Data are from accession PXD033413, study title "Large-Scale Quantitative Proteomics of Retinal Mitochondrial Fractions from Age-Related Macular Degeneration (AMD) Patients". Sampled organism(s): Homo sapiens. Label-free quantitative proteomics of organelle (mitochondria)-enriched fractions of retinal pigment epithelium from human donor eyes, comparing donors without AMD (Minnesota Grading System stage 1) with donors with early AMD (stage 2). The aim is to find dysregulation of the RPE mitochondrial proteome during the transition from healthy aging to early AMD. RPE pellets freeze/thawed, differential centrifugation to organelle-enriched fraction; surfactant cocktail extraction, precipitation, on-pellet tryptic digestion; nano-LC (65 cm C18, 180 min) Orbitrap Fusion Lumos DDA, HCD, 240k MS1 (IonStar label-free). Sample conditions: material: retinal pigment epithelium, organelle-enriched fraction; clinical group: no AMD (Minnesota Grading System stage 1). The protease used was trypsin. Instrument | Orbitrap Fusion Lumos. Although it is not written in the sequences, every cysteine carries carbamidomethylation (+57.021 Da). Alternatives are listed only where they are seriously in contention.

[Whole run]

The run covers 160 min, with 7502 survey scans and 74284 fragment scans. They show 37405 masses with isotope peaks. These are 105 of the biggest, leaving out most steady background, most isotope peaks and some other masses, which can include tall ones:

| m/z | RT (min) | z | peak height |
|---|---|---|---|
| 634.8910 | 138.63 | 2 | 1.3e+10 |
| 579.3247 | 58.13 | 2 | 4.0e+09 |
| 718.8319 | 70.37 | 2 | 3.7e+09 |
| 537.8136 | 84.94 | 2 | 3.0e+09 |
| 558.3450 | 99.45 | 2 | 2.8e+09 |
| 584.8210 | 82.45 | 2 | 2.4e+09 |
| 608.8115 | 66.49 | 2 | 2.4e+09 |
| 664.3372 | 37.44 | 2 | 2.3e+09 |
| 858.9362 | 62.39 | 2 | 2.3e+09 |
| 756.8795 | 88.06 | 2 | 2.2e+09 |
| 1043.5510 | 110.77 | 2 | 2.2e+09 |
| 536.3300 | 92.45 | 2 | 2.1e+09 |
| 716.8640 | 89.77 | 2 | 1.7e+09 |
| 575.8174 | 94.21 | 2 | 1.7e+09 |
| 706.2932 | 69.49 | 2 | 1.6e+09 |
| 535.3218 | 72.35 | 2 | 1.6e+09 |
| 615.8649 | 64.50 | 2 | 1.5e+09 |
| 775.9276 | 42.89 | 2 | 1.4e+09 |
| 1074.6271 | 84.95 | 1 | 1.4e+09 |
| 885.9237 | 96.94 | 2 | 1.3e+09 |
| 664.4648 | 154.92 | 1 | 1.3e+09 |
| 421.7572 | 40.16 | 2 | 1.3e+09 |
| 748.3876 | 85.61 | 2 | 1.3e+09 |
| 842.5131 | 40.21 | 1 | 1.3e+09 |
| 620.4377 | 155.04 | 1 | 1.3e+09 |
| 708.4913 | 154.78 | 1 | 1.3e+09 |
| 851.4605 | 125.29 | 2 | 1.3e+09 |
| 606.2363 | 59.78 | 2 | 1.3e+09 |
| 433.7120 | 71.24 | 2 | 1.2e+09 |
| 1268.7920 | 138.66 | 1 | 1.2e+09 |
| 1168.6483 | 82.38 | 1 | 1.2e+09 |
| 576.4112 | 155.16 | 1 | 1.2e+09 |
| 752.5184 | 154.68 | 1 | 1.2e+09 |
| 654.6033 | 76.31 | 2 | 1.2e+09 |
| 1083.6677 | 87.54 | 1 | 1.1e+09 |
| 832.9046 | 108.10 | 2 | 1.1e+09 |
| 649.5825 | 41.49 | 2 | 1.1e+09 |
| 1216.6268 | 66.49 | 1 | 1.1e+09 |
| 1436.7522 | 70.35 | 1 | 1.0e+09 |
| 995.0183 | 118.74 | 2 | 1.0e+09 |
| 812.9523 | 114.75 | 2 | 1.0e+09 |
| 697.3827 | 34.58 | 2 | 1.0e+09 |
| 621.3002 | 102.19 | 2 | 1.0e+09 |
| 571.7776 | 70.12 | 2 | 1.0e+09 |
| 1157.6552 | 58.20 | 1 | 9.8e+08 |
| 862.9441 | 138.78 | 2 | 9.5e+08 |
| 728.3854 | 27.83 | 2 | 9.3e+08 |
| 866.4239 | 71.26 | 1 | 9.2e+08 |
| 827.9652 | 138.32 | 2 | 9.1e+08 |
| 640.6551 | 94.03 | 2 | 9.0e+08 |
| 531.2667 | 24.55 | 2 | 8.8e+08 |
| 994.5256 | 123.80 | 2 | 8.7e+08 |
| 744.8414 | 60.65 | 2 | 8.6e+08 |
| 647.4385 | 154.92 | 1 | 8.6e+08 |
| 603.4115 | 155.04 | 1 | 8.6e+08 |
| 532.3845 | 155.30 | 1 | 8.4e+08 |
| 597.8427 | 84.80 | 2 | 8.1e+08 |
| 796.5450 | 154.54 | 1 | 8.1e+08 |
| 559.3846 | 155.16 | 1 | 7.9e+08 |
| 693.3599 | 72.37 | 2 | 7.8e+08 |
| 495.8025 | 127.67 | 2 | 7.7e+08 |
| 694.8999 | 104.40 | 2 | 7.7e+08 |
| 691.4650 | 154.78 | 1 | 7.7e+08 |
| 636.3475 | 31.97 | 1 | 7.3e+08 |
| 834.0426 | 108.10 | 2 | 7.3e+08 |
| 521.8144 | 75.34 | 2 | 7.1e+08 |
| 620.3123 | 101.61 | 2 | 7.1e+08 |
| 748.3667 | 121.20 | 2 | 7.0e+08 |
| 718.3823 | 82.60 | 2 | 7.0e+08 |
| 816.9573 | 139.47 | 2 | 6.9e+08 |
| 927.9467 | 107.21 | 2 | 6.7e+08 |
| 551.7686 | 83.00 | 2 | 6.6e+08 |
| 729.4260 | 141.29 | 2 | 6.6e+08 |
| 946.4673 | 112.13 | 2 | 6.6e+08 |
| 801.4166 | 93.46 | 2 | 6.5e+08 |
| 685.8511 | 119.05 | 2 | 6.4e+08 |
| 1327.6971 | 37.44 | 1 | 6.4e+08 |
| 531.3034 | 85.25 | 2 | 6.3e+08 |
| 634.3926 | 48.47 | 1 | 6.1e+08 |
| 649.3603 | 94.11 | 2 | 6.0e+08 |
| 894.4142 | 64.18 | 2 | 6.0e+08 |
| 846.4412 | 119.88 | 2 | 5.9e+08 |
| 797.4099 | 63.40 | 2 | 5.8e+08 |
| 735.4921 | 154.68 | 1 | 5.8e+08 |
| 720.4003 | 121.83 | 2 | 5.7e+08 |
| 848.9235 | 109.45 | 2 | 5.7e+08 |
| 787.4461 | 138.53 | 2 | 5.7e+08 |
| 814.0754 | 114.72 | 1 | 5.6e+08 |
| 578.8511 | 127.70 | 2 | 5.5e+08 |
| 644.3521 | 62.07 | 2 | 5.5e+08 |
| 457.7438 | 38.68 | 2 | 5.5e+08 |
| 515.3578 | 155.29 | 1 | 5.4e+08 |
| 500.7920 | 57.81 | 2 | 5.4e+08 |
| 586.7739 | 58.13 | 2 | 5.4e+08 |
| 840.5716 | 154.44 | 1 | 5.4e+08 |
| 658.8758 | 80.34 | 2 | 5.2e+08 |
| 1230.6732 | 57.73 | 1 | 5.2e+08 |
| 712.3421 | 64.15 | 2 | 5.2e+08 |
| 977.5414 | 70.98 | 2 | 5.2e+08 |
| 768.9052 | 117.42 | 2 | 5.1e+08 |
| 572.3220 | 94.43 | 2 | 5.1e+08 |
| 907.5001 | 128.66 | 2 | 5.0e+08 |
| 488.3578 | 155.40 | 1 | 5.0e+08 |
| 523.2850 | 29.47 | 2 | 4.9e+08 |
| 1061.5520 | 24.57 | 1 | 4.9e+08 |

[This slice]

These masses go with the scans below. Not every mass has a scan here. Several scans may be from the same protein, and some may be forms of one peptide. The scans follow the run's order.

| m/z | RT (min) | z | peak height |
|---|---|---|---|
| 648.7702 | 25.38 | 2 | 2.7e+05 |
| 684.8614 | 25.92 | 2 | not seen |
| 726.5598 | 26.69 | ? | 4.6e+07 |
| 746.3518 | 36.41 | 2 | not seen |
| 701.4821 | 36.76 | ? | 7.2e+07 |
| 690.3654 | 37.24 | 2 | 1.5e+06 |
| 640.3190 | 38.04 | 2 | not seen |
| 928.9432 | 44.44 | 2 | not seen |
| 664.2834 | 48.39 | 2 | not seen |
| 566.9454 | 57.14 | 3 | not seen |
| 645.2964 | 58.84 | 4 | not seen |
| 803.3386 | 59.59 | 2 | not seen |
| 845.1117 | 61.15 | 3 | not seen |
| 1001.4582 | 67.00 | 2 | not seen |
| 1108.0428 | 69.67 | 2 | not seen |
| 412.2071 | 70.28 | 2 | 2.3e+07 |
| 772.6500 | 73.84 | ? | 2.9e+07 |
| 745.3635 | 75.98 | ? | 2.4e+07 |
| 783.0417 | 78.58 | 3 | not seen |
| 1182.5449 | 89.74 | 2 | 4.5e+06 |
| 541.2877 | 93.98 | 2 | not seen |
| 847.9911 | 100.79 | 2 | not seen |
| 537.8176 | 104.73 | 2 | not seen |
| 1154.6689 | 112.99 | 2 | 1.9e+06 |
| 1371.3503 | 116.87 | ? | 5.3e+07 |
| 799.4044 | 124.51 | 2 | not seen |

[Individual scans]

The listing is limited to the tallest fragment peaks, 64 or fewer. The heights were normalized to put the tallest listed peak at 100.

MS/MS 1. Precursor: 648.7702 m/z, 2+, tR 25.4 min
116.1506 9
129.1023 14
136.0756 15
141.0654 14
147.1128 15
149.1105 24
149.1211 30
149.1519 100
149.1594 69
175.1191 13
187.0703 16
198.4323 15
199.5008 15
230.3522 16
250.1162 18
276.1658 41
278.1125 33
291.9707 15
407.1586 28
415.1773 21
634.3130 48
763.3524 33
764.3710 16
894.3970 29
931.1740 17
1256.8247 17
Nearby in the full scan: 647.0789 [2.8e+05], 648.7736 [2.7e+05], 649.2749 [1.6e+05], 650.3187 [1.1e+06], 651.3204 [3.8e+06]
Fragment annotation:
175.1191,y1
276.1658,y2
634.3130,y6
763.3524,y7
894.3970,y8
187.0703,b2
Top hit: ADTDMEGSVDTR
Probability correct: 99%
From: Phospholipid-transporting ATPase ABCA7 (ABCA7, Q8IZY2)

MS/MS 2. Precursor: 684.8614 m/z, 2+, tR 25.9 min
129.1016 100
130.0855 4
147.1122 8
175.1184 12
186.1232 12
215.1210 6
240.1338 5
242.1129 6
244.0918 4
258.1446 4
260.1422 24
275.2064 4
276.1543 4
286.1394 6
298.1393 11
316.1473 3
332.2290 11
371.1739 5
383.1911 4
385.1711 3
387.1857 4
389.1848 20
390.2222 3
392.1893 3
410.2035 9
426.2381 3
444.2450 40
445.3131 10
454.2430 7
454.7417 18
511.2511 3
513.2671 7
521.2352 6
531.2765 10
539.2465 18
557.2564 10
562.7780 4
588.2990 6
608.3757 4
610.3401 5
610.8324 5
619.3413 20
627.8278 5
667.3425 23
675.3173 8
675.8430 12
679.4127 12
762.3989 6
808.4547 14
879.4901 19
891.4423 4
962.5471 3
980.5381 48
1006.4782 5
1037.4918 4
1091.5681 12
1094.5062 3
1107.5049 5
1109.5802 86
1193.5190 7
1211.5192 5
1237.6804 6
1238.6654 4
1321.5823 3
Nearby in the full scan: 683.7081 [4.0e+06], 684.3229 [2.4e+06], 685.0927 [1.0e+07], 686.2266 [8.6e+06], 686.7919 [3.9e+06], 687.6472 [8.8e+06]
Fragment annotation:
147.1122,y1
275.2064,y2
332.2290,y3
445.3131,y4
608.3757,y5
679.4127,y6
808.4547,y7
879.4901,y8
980.5381,y9
1109.5802,y10
1237.6804,y11
619.3413,y11²⁺
260.1422,b2
389.1848,b3
1037.4918,b9
1094.5062,b10
129.1016,y1-H2O
130.0855,y1-NH3
1091.5681,y10-H2O
610.3401,y11-H2O²⁺
610.8324,y11-NH3²⁺
371.1739,b3-H2O
539.2465,b10-NH3²⁺
186.1232,int(GK)
240.1338,int(KE-H2O)
258.1446,int(KE)
Top hit: MKETAEAYLGKK
Probability correct: 99%
From: Endoplasmic reticulum chaperone BiP (HSPA5, P11021)

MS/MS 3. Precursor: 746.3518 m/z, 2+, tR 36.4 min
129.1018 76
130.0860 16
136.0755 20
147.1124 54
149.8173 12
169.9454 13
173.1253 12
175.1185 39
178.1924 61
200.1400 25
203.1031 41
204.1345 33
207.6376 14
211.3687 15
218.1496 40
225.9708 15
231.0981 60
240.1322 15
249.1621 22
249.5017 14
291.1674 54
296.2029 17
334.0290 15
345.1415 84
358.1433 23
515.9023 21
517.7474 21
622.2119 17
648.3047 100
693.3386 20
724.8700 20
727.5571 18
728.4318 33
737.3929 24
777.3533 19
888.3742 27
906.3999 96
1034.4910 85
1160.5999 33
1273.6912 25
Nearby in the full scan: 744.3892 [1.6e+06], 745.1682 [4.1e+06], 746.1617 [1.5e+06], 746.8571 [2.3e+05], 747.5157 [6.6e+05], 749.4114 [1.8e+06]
Fragment annotation:
147.1124,y1
204.1345,y2
291.1674,y3
648.3047,y6
777.3533,y7
906.3999,y8
1034.4910,y9
517.7474,y9²⁺
231.0981,b2
345.1415,b3
129.1018,y1-H2O
130.0860,y1-NH3
888.3742,y8-H2O
203.1031,a2
358.1433,int(EPM)
Top hit: TENLKEEPMESGK
Probability correct: 99%
From: Anoctamin-10 (ANO10, Q9NW15)

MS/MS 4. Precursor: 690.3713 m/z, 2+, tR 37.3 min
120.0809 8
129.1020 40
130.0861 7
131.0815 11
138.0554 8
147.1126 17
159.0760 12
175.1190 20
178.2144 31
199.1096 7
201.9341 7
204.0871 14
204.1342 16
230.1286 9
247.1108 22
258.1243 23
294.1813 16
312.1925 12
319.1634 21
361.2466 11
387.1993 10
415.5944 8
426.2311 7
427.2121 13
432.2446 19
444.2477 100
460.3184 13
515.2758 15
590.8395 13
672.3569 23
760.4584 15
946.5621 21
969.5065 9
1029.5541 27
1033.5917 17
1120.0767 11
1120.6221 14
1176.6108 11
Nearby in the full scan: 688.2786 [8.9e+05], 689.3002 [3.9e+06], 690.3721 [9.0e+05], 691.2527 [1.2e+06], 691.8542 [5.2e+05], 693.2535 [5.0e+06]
Fragment annotation:
147.1126,y1
361.2466,y3
460.3184,y4
760.4584,y7
946.5621,y9
1033.5917,y10
1120.6221,y11
159.0760,b2
129.1020,y1-H2O
130.0861,y1-NH3
131.0815,a2
Top hit: SATSSSVSNVVITK
Probability correct: 99%
From: Epidermal growth factor receptor substrate 15 (EPS15, P42566)

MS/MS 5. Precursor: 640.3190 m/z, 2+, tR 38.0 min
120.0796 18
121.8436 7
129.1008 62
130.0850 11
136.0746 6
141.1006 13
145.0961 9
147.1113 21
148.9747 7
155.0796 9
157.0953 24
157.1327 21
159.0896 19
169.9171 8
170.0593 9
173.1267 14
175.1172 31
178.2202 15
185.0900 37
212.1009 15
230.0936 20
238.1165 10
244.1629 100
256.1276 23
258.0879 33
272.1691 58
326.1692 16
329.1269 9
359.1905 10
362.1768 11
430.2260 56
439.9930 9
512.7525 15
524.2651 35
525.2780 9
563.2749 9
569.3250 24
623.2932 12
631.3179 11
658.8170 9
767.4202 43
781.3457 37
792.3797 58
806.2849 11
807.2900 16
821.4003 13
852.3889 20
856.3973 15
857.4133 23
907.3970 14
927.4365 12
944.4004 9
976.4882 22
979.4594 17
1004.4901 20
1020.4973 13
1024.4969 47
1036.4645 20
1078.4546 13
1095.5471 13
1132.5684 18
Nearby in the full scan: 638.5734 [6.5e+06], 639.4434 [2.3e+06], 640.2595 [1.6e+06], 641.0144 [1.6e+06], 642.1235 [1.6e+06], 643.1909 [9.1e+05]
Fragment annotation:
147.1113,y1
244.1629,y2
359.1905,y3
569.3250,y5
767.4202,y7
927.4365,y8
1024.4969,y9
512.7525,y9²⁺
1095.5471,y10
185.0900,b2
256.1276,b3
1036.4645,b10
129.1008,y1-H2O
130.0850,y1-NH3
238.1165,b3-H2O
157.0953,a2
631.3179,parent-H2O²⁺
326.1692,int(PLD)
329.1269,int(APC)
524.2651,int(PTPLD)
Top hit: SPAPCPTPLDPK
Probability correct: 99%
From: Phospholipid-transporting ATPase ABCA7 (ABCA7, Q8IZY2)

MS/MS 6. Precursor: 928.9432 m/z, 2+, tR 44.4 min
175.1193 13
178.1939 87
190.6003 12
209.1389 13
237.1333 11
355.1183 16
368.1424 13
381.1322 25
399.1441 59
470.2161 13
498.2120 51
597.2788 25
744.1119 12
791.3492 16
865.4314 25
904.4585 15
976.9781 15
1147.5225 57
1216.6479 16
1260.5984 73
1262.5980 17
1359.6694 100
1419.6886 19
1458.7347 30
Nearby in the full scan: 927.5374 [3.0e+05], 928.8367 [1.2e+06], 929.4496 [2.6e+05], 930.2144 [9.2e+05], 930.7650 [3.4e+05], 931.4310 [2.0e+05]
Fragment annotation:
175.1193,y1
791.3492,y6
1147.5225,y9
1260.5984,y10
1359.6694,y11
1458.7347,y12
399.1441,b3
498.2120,b4
597.2788,b5
381.1322,b3-H2O
470.2161,a4
209.1389,int(HV-CO)
237.1333,int(HV)
Top hit: CTHVVINEITQEEER
Probability correct: 90%
From: Anoctamin-6 (ANO6, Q4KMQ2)

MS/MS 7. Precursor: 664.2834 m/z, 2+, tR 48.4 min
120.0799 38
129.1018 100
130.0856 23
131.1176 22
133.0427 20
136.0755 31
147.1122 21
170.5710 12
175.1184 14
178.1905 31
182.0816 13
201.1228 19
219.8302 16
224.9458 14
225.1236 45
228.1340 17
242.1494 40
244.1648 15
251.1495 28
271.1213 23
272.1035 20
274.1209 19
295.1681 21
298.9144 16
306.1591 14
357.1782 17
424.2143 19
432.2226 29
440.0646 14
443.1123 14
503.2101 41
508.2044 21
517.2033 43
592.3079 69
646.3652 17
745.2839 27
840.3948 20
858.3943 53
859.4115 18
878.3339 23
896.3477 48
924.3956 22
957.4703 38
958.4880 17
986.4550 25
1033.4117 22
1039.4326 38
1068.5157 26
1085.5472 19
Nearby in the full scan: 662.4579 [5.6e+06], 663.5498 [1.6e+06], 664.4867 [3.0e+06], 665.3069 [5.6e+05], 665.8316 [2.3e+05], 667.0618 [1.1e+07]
Fragment annotation:
182.0816,y1
295.1681,y2
432.2226,y3
924.3956,y7
1039.4326,y8
896.3477,b7
1033.4117,b8
517.2033,b8²⁺
271.1213,b2-H2O
272.1035,b2-NH3
878.3339,b7-H2O
508.2044,b8-H2O²⁺
133.0427,a1
120.0799,imm F
136.0755,imm Y
Top hit: CKDDEFTHLY
Probability correct: 99%
From: Calreticulin (CALR, P27797)

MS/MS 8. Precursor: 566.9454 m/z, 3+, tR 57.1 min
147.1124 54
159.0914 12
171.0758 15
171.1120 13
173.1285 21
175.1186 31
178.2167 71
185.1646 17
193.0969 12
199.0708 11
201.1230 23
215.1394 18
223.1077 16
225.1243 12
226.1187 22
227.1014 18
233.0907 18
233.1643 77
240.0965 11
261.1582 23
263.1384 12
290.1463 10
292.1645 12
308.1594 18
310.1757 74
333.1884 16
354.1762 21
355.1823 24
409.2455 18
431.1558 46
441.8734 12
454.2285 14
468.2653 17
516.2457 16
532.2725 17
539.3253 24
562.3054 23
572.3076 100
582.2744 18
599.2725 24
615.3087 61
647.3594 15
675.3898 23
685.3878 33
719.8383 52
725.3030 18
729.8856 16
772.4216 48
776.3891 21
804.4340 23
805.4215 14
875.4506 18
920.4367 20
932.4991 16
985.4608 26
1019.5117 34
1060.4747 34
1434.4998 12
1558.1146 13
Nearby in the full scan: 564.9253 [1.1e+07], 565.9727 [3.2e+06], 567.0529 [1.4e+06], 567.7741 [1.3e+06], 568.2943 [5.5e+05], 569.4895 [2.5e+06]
Fragment annotation:
175.1186,y1
290.1463,y2
615.3087,y5
308.1594,y5²⁺
1060.4747,y9
599.2725,y10²⁺
719.8383,y13²⁺
776.3891,y14²⁺
261.1582,b2
985.4608,b9
233.1643,a2
Top hit: FIIGAHGCEVPVEDR
Probability correct: 99%
From: UDP-GalNAc:beta-1,3-N-acetylgalactosaminyltransferase 2 (B3GALNT2, Q8NCR0)

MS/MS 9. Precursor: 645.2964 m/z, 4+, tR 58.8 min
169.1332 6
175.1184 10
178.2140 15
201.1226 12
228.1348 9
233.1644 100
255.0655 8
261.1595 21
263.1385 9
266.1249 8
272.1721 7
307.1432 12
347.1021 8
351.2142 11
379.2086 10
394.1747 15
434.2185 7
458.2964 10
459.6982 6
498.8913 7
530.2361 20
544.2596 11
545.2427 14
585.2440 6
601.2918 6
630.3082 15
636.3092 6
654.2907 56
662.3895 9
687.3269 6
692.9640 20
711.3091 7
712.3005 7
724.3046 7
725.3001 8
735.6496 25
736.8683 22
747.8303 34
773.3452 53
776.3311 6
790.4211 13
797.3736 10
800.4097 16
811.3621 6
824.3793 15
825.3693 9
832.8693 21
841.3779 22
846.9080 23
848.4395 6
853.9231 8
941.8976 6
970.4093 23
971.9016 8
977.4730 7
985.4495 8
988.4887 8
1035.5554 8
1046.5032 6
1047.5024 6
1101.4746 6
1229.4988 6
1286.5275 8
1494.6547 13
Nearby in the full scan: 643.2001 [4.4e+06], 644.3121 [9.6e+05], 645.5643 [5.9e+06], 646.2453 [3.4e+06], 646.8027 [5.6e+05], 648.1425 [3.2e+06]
Compared with scan 8, this peptide measures about 879.34 Da heavier. The peaks in common include that scan's b2 and b9. Moved by the same mass, divided by the ion's charge: that scan's y5 to 1494.6547 (y12 here), y5²⁺ to 747.8303 (y12²⁺ here).
Fragment annotation:
307.1432,y2
394.1747,y3
654.2907,y5
585.2440,y9²⁺
1494.6547,y12
747.8303,y12²⁺
498.8913,y12³⁺
797.3736,y13²⁺
941.8976,y15²⁺
970.4093,y16²⁺
692.9640,y17³⁺
735.6496,y19³⁺
773.3452,y20³⁺
261.1595,b2
985.4495,b9
811.3621,b21³⁺
233.1644,a2
266.1249,int(GAH)
347.1021,int(GCE)
379.2086,int(IGAH)
Top hit: FIIGAHGCEVPVEDREDPYSCK
Probability correct: 99%
From: UDP-GalNAc:beta-1,3-N-acetylgalactosaminyltransferase 2 (B3GALNT2, Q8NCR0)

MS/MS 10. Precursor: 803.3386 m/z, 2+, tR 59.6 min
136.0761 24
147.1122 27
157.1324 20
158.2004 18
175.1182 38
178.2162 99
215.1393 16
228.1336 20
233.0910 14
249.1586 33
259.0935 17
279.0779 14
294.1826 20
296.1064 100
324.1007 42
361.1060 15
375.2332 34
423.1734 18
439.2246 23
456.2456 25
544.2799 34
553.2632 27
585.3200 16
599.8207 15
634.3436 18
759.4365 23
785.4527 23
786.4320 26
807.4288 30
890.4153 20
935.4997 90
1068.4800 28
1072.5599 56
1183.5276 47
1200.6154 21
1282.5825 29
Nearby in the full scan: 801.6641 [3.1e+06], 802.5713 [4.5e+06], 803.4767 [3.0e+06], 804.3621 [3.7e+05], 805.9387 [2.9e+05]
Fragment annotation:
147.1122,y1
294.1826,y2
553.2632,y5
1068.4800,y10
1183.5276,y11
1282.5825,y12
324.1007,b2
423.1734,b3
296.1064,a2
136.0761,imm Y
Top hit: CYVDGSEEIGSDFK
Probability correct: 90%
From: Coxsackievirus and adenovirus receptor (CXADR, P78310)

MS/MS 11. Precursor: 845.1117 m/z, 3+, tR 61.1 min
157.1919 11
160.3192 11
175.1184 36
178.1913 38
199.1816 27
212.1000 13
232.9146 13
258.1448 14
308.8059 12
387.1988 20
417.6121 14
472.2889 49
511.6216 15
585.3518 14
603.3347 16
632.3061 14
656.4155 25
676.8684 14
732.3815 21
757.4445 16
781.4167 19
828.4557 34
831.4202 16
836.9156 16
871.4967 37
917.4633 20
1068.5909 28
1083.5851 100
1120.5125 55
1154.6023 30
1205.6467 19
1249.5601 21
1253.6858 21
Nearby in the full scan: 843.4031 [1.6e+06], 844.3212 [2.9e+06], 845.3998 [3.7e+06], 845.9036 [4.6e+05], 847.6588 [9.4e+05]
Fragment annotation:
175.1184,y1
472.2889,y4
656.4155,y6
757.4445,y7
871.4967,y8
1083.5851,y10
1154.6023,y11
1253.6858,y12
781.4167,b7
632.3061,b12-NH3²⁺
199.1816,a2
Top hit: LLSDHSKPTAETVAPDNTAIPSLR
Probability correct: 90%
From: SPARC-like protein 1 (SPARCL1, Q14515)

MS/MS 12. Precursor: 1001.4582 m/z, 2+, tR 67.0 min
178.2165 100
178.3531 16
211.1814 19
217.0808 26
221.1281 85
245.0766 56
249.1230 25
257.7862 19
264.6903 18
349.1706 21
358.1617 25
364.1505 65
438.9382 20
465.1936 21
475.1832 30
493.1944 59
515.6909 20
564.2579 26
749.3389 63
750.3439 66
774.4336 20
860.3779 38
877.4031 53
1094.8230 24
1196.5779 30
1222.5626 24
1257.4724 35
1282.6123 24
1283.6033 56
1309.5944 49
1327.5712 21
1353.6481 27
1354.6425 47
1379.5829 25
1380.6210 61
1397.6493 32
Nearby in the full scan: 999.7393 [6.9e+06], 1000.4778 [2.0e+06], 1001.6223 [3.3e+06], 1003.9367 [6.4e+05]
Fragment annotation:
349.1706,y3
564.2579,y5
749.3389,y8
877.4031,y17²⁺
249.1230,b2
364.1505,b3
493.1944,b4
860.3779,y9-H2O
475.1832,b4-H2O
221.1281,a2
465.1936,a4
358.1617,int(DEI)
Top hit: TFDEIASGFRQ(+0.98)GGASQSDK
Probability correct: 75%
From: Solute carrier family 2, facilitated glucose transporter member 1 (SLC2A1, P11166), if the peptide is right

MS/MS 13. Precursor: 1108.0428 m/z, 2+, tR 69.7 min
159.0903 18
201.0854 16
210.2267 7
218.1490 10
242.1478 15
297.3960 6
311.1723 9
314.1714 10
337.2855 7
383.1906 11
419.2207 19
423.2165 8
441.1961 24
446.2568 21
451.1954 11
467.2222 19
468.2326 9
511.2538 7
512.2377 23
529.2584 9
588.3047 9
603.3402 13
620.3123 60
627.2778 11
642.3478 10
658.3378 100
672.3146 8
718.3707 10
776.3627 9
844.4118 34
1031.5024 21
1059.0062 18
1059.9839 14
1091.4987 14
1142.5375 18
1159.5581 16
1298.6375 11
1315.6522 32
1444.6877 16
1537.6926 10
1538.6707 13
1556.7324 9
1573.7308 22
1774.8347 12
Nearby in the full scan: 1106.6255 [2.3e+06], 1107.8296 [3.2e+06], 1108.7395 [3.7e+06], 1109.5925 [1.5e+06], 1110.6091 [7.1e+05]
Fragment annotation:
218.1490,y2
419.2207,y4
603.3402,y6
718.3707,y7
1031.5024,y10
1159.5581,y11
1315.6522,y13
658.3378,y13²⁺
1444.6877,y14
1573.7308,y15
201.0854,b2
314.1714,b3
529.2584,b5
642.3478,b6
1142.5375,y11-NH3
1298.6375,y13-NH3
1556.7324,y15-NH3
511.2538,b5-H2O
512.2377,b5-NH3
242.1478,int(LQ)
Top hit: AELQSIEEGVQGQQDALNSAK
Probability correct: 98%
From: Conserved oligomeric Golgi complex subunit 1 (COG1, Q8WTW3)

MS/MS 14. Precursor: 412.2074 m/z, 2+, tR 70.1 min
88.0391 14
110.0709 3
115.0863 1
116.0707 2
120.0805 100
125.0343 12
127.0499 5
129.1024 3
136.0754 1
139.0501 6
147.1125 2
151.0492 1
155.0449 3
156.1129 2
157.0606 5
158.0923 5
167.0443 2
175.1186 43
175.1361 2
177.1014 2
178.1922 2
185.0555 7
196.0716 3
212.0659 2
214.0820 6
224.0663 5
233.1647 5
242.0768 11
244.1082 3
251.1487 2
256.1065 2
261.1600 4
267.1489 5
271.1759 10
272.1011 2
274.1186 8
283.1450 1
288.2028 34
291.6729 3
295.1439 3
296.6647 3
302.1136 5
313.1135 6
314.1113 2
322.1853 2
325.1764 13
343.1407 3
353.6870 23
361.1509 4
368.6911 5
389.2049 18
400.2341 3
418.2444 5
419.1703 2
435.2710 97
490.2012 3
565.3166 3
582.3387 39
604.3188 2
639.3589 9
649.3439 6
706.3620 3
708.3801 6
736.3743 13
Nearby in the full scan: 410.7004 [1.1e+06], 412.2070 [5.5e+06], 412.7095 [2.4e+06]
Fragment annotation:
175.1186,y1
288.2028,y2
435.2710,y3
582.3387,y4
291.6729,y4²⁺
639.3589,y5
708.3801,y6
185.0555,b2
242.0768,b3
158.0923,y1-NH3
271.1759,y2-NH3
418.2444,y3-NH3
565.3166,y4-NH3
167.0443,b2-H2O
224.0663,b3-H2O
88.0391,a1
157.0606,a2
214.0820,a3
127.0499,int(S(-18.01)G)
233.1647,int(FL-CO)
256.1065,int(S(-18.01)GF-H2O)
261.1600,int(FL)
267.1489,int(FF-CO)
274.1186,int(S(-18.01)GF)
295.1439,int(FF)
120.0805,imm F
Top hit: DS(-18.01)GFFLR
Probability correct: 60%
Competing matches: D(-18.01)SGFFLR (30%)
Positional isomers that this scan does not fully resolve.
From: Retinaldehyde-binding protein 1 (RLBP1, P12271)

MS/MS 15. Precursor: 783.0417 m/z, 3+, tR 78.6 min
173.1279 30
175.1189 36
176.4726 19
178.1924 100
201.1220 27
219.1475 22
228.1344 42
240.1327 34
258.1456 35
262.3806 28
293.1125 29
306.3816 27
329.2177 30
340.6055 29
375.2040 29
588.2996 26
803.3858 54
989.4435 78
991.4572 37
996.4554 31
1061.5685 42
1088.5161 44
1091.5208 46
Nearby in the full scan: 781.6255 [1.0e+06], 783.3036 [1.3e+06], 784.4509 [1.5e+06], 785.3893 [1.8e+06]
Fragment annotation:
175.1189,y1
588.2996,y5
803.3858,y8
989.4435,y10
1088.5161,y11
201.1220,b2
258.1456,b3
240.1327,b3-H2O
173.1279,a2
293.1125,int(YE)
Top hit: VTGVYELSLCHVADAGSPGMQR
Probability correct: 90%
From: Kinesin-like protein KIF1A (KIF1A, Q12756)

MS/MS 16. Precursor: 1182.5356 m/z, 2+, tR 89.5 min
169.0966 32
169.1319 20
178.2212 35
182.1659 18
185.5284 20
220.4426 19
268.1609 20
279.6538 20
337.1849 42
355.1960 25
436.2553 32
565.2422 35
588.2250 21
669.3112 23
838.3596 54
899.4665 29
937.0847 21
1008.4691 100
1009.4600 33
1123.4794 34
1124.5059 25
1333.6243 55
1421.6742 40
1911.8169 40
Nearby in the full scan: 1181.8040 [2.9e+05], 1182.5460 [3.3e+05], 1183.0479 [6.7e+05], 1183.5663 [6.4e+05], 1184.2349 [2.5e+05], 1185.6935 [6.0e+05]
Fragment annotation:
565.2422,y5
838.3596,y7
1008.4691,y9
1123.4794,y10
1333.6243,y12
169.0966,b2
268.1609,b3
355.1960,b4
337.1849,b4-H2O
436.2553,b5-H2O
Top hit: APVSVSCGGESPLDGICLSESDK
Probability correct: 90%
From: Transforming acidic coiled-coil-containing protein 1 (TACC1, O75410)

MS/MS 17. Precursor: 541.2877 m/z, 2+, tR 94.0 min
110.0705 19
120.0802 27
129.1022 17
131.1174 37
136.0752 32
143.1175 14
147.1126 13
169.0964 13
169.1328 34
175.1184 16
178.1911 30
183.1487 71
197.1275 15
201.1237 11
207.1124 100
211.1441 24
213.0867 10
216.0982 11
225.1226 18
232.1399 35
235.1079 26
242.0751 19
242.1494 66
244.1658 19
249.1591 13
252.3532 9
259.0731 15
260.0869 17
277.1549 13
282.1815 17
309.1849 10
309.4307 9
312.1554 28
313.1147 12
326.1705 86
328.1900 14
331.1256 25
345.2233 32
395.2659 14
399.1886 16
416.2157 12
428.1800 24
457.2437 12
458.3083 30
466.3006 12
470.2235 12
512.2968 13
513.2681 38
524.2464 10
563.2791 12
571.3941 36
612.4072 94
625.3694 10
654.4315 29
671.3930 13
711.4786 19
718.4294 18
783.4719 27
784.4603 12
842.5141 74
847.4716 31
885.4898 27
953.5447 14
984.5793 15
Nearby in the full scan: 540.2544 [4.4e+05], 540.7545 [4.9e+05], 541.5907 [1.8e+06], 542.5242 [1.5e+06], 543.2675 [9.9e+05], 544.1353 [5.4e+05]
Fragment annotation:
175.1184,y1
232.1399,y2
345.2233,y3
458.3083,y4
571.3941,y5
718.4294,y6
847.4716,y7
235.1079,b2
654.4315,y6-CH4SO
783.4719,y7-CH4SO
207.1124,a2
120.0802,imm F
Top hit: SFEM(+15.99)LILGR
Probability correct: 99%
From: Solute carrier family 2, facilitated glucose transporter member 1 (SLC2A1, P11166)

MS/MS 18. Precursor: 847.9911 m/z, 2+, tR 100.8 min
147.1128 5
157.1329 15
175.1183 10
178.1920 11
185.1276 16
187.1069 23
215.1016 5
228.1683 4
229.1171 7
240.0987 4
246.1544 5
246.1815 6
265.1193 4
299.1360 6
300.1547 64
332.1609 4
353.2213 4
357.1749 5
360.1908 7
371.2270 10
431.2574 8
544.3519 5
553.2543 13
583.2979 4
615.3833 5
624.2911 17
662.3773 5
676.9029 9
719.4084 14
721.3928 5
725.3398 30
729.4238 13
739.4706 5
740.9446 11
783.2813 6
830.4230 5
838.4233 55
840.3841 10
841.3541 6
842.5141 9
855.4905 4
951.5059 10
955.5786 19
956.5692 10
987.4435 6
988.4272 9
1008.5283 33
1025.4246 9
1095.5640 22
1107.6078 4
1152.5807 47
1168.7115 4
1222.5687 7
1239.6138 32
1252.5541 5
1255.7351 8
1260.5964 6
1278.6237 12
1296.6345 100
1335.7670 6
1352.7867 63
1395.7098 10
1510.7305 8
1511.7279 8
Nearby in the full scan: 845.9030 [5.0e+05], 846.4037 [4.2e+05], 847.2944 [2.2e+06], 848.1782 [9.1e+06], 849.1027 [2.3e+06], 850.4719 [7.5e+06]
Fragment annotation:
147.1128,y1
246.1815,y2
431.2574,y4
544.3519,y5
615.3833,y6
729.4238,y7
842.5141,y8
955.5786,y9
1168.7115,y11
1255.7351,y12
1352.7867,y13
676.9029,y13²⁺
740.9446,y14²⁺
215.1016,b2
228.1683,y2-H2O
1335.7670,y13-NH3
624.2911,b6-NH3
187.1069,a2
299.1360,int(PSN)
Top hit: DVKPSNVLINALGQVK
Probability correct: 99%
From: Dual specificity mitogen-activated protein kinase kinase 6 (MAP2K6, P52564)
Looks chimeric with: ALDVGSGSGILTACFAR, 2+, precursor 847.93. Ions: y1 175.1183, b2 185.1276, y2 246.1544, b3 300.1547, y4 553.2543, y6 725.3398, y7 838.4233, y8 951.5059, y9 1008.5283, y10 1095.5640, y11 1152.5807, y12 1239.6138, y13 1296.6345, y14 1395.7098, y15 1510.7305

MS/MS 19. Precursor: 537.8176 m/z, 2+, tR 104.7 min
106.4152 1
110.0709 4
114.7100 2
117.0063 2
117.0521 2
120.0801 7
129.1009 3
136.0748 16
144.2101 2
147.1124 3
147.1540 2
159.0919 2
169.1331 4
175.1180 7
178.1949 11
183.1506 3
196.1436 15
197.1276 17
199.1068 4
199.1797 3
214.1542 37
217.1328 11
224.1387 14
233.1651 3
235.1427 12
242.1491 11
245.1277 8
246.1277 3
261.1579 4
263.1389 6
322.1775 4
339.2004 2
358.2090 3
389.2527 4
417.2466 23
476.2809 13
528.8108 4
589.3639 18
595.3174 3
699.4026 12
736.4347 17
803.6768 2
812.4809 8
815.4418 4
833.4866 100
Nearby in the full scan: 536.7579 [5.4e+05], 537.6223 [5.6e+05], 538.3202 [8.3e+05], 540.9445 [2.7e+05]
Fragment annotation:
175.1180,y1
389.2527,y3
476.2809,y4
589.3639,y5
736.4347,y6
833.4866,y7
417.2466,y7²⁺
242.1491,b2
339.2004,b3
224.1387,b2-H2O
322.1775,b3-NH3
214.1542,a2
528.8108,parent-H2O²⁺
217.1328,int(PF-CO)
233.1651,int(FL-CO)
245.1277,int(PF)
261.1579,int(FL)
358.2090,int(LPF)
120.0801,imm F
Top hit: QLPFLSTLR
Probability correct: 99%
From: Spermatogenesis-associated protein 20 (SPATA20, Q8TB22)

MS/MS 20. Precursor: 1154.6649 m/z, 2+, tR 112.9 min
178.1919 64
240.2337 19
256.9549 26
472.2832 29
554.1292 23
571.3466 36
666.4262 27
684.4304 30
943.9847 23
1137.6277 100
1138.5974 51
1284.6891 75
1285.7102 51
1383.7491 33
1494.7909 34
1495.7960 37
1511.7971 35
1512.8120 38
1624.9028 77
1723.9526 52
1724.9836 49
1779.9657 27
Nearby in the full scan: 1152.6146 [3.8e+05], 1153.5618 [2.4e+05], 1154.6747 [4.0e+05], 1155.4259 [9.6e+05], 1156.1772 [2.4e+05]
Fragment annotation:
1137.6277,y10
1284.6891,y11
1383.7491,y12
1511.7971,y13
1624.9028,y14
1723.9526,y15
472.2832,b5
684.4304,b7
571.3466,y5-NH3
1494.7909,y13-NH3
666.4262,b7-H2O
1495.7960,y13-NH3+i
1512.8120,y13+i
Top hit: LLTSGIVIQVFPLHDSEALKK
Probability correct: 90%
From: Anoctamin-10 (ANO10, Q9NW15)

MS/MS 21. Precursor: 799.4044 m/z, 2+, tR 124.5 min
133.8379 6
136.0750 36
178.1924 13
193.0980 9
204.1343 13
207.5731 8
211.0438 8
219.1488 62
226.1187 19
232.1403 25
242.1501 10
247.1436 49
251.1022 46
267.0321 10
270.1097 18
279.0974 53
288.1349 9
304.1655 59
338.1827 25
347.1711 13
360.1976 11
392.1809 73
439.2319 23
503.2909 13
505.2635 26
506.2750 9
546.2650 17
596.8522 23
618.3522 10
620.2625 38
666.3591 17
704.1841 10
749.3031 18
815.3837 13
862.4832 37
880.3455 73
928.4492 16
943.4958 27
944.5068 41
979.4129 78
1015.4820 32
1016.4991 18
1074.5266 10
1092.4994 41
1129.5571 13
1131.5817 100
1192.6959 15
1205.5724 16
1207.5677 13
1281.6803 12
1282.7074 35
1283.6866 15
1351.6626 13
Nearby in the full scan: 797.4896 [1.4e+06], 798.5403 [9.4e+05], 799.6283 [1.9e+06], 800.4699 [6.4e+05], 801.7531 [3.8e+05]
Fragment annotation:
204.1343,y2
503.2909,y4
666.3591,y5
862.4832,y7
1131.5817,y10
1351.6626,y12
247.1436,b2
304.1655,b3
546.2650,b5-H2O
219.1488,a2
270.1097,int(PGD)
136.0750,imm Y
Top hit: FVGYPGDPVYWLGK
Probability correct: 99%
From: Anoctamin-6 (ANO6, Q4KMQ2)
Looks chimeric with: DYLLLVMEGTDDGR, 2+, precursor 798.88. Ions: y2 232.1403, b2 279.0974, b3 392.1809, b4 505.2635, b5 618.3522, y6 620.2625, y7 749.3031, y8 880.3455, y9 979.4129, y10 1092.4994

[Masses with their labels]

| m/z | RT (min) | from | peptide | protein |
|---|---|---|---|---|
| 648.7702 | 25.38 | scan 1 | ADTDMEGSVDTR | ABCA7 |
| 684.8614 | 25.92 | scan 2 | MKETAEAYLGKK | HSPA5 |
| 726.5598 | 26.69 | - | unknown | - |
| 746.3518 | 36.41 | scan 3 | TENLKEEPMESGK | ANO10 |
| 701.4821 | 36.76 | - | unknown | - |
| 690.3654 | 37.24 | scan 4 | SATSSSVSNVVITK | EPS15 |
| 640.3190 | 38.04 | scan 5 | SPAPCPTPLDPK | ABCA7 |
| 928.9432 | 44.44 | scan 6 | CTHVVINEITQEEER | ANO6 |
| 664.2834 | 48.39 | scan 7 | CKDDEFTHLY | CALR |
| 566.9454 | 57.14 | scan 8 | FIIGAHGCEVPVEDR | B3GALNT2 |
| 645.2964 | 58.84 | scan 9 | FIIGAHGCEVPVEDREDPYSCK | B3GALNT2 |
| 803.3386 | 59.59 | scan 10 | CYVDGSEEIGSDFK | CXADR |
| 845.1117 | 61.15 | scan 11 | LLSDHSKPTAETVAPDNTAIPSLR | SPARCL1 |
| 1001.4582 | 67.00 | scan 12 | TFDEIASGFRQ(+0.98)GGASQSDK (uncertain) | SLC2A1, if the peptide is right |
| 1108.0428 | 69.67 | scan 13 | AELQSIEEGVQGQQDALNSAK | COG1 |
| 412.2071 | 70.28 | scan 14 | DS(-18.01)GFFLR (site uncertain) | RLBP1 |
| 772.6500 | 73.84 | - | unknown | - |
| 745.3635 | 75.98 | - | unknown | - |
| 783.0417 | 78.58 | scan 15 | VTGVYELSLCHVADAGSPGMQR | KIF1A |
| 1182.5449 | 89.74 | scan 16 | APVSVSCGGESPLDGICLSESDK | TACC1 |
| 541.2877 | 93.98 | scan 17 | SFEM(+15.99)LILGR | SLC2A1 |
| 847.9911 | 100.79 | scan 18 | DVKPSNVLINALGQVK | MAP2K6 |
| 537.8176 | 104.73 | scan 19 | QLPFLSTLR | SPATA20 |
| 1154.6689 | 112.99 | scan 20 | LLTSGIVIQVFPLHDSEALKK | ANO10 |
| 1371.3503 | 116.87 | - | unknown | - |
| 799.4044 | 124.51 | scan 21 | FVGYPGDPVYWLGK | ANO6 |

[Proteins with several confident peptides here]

- Scans 1 and 5: 2 peptides of Phospholipid-transporting ATPase ABCA7 (ABCA7, Q8IZY2). These scans cover residues 782-793 and 1050-1061 of its 2146 residues.
- Scans 3 and 20: 2 peptides of Anoctamin-10 (ANO10, Q9NW15). These scans cover residues 161-181 and 644-656 of its 660 residues.
- Scans 6 and 21: 2 peptides of Anoctamin-6 (ANO6, Q4KMQ2). These scans cover residues 426-440 and 576-589 of its 910 residues.
- Scans 8 and 9: 2 peptides of UDP-GalNAc:beta-1,3-N-acetylgalactosaminyltransferase 2 (B3GALNT2, Q8NCR0). These scans cover residues 92-113 of its 500 residues.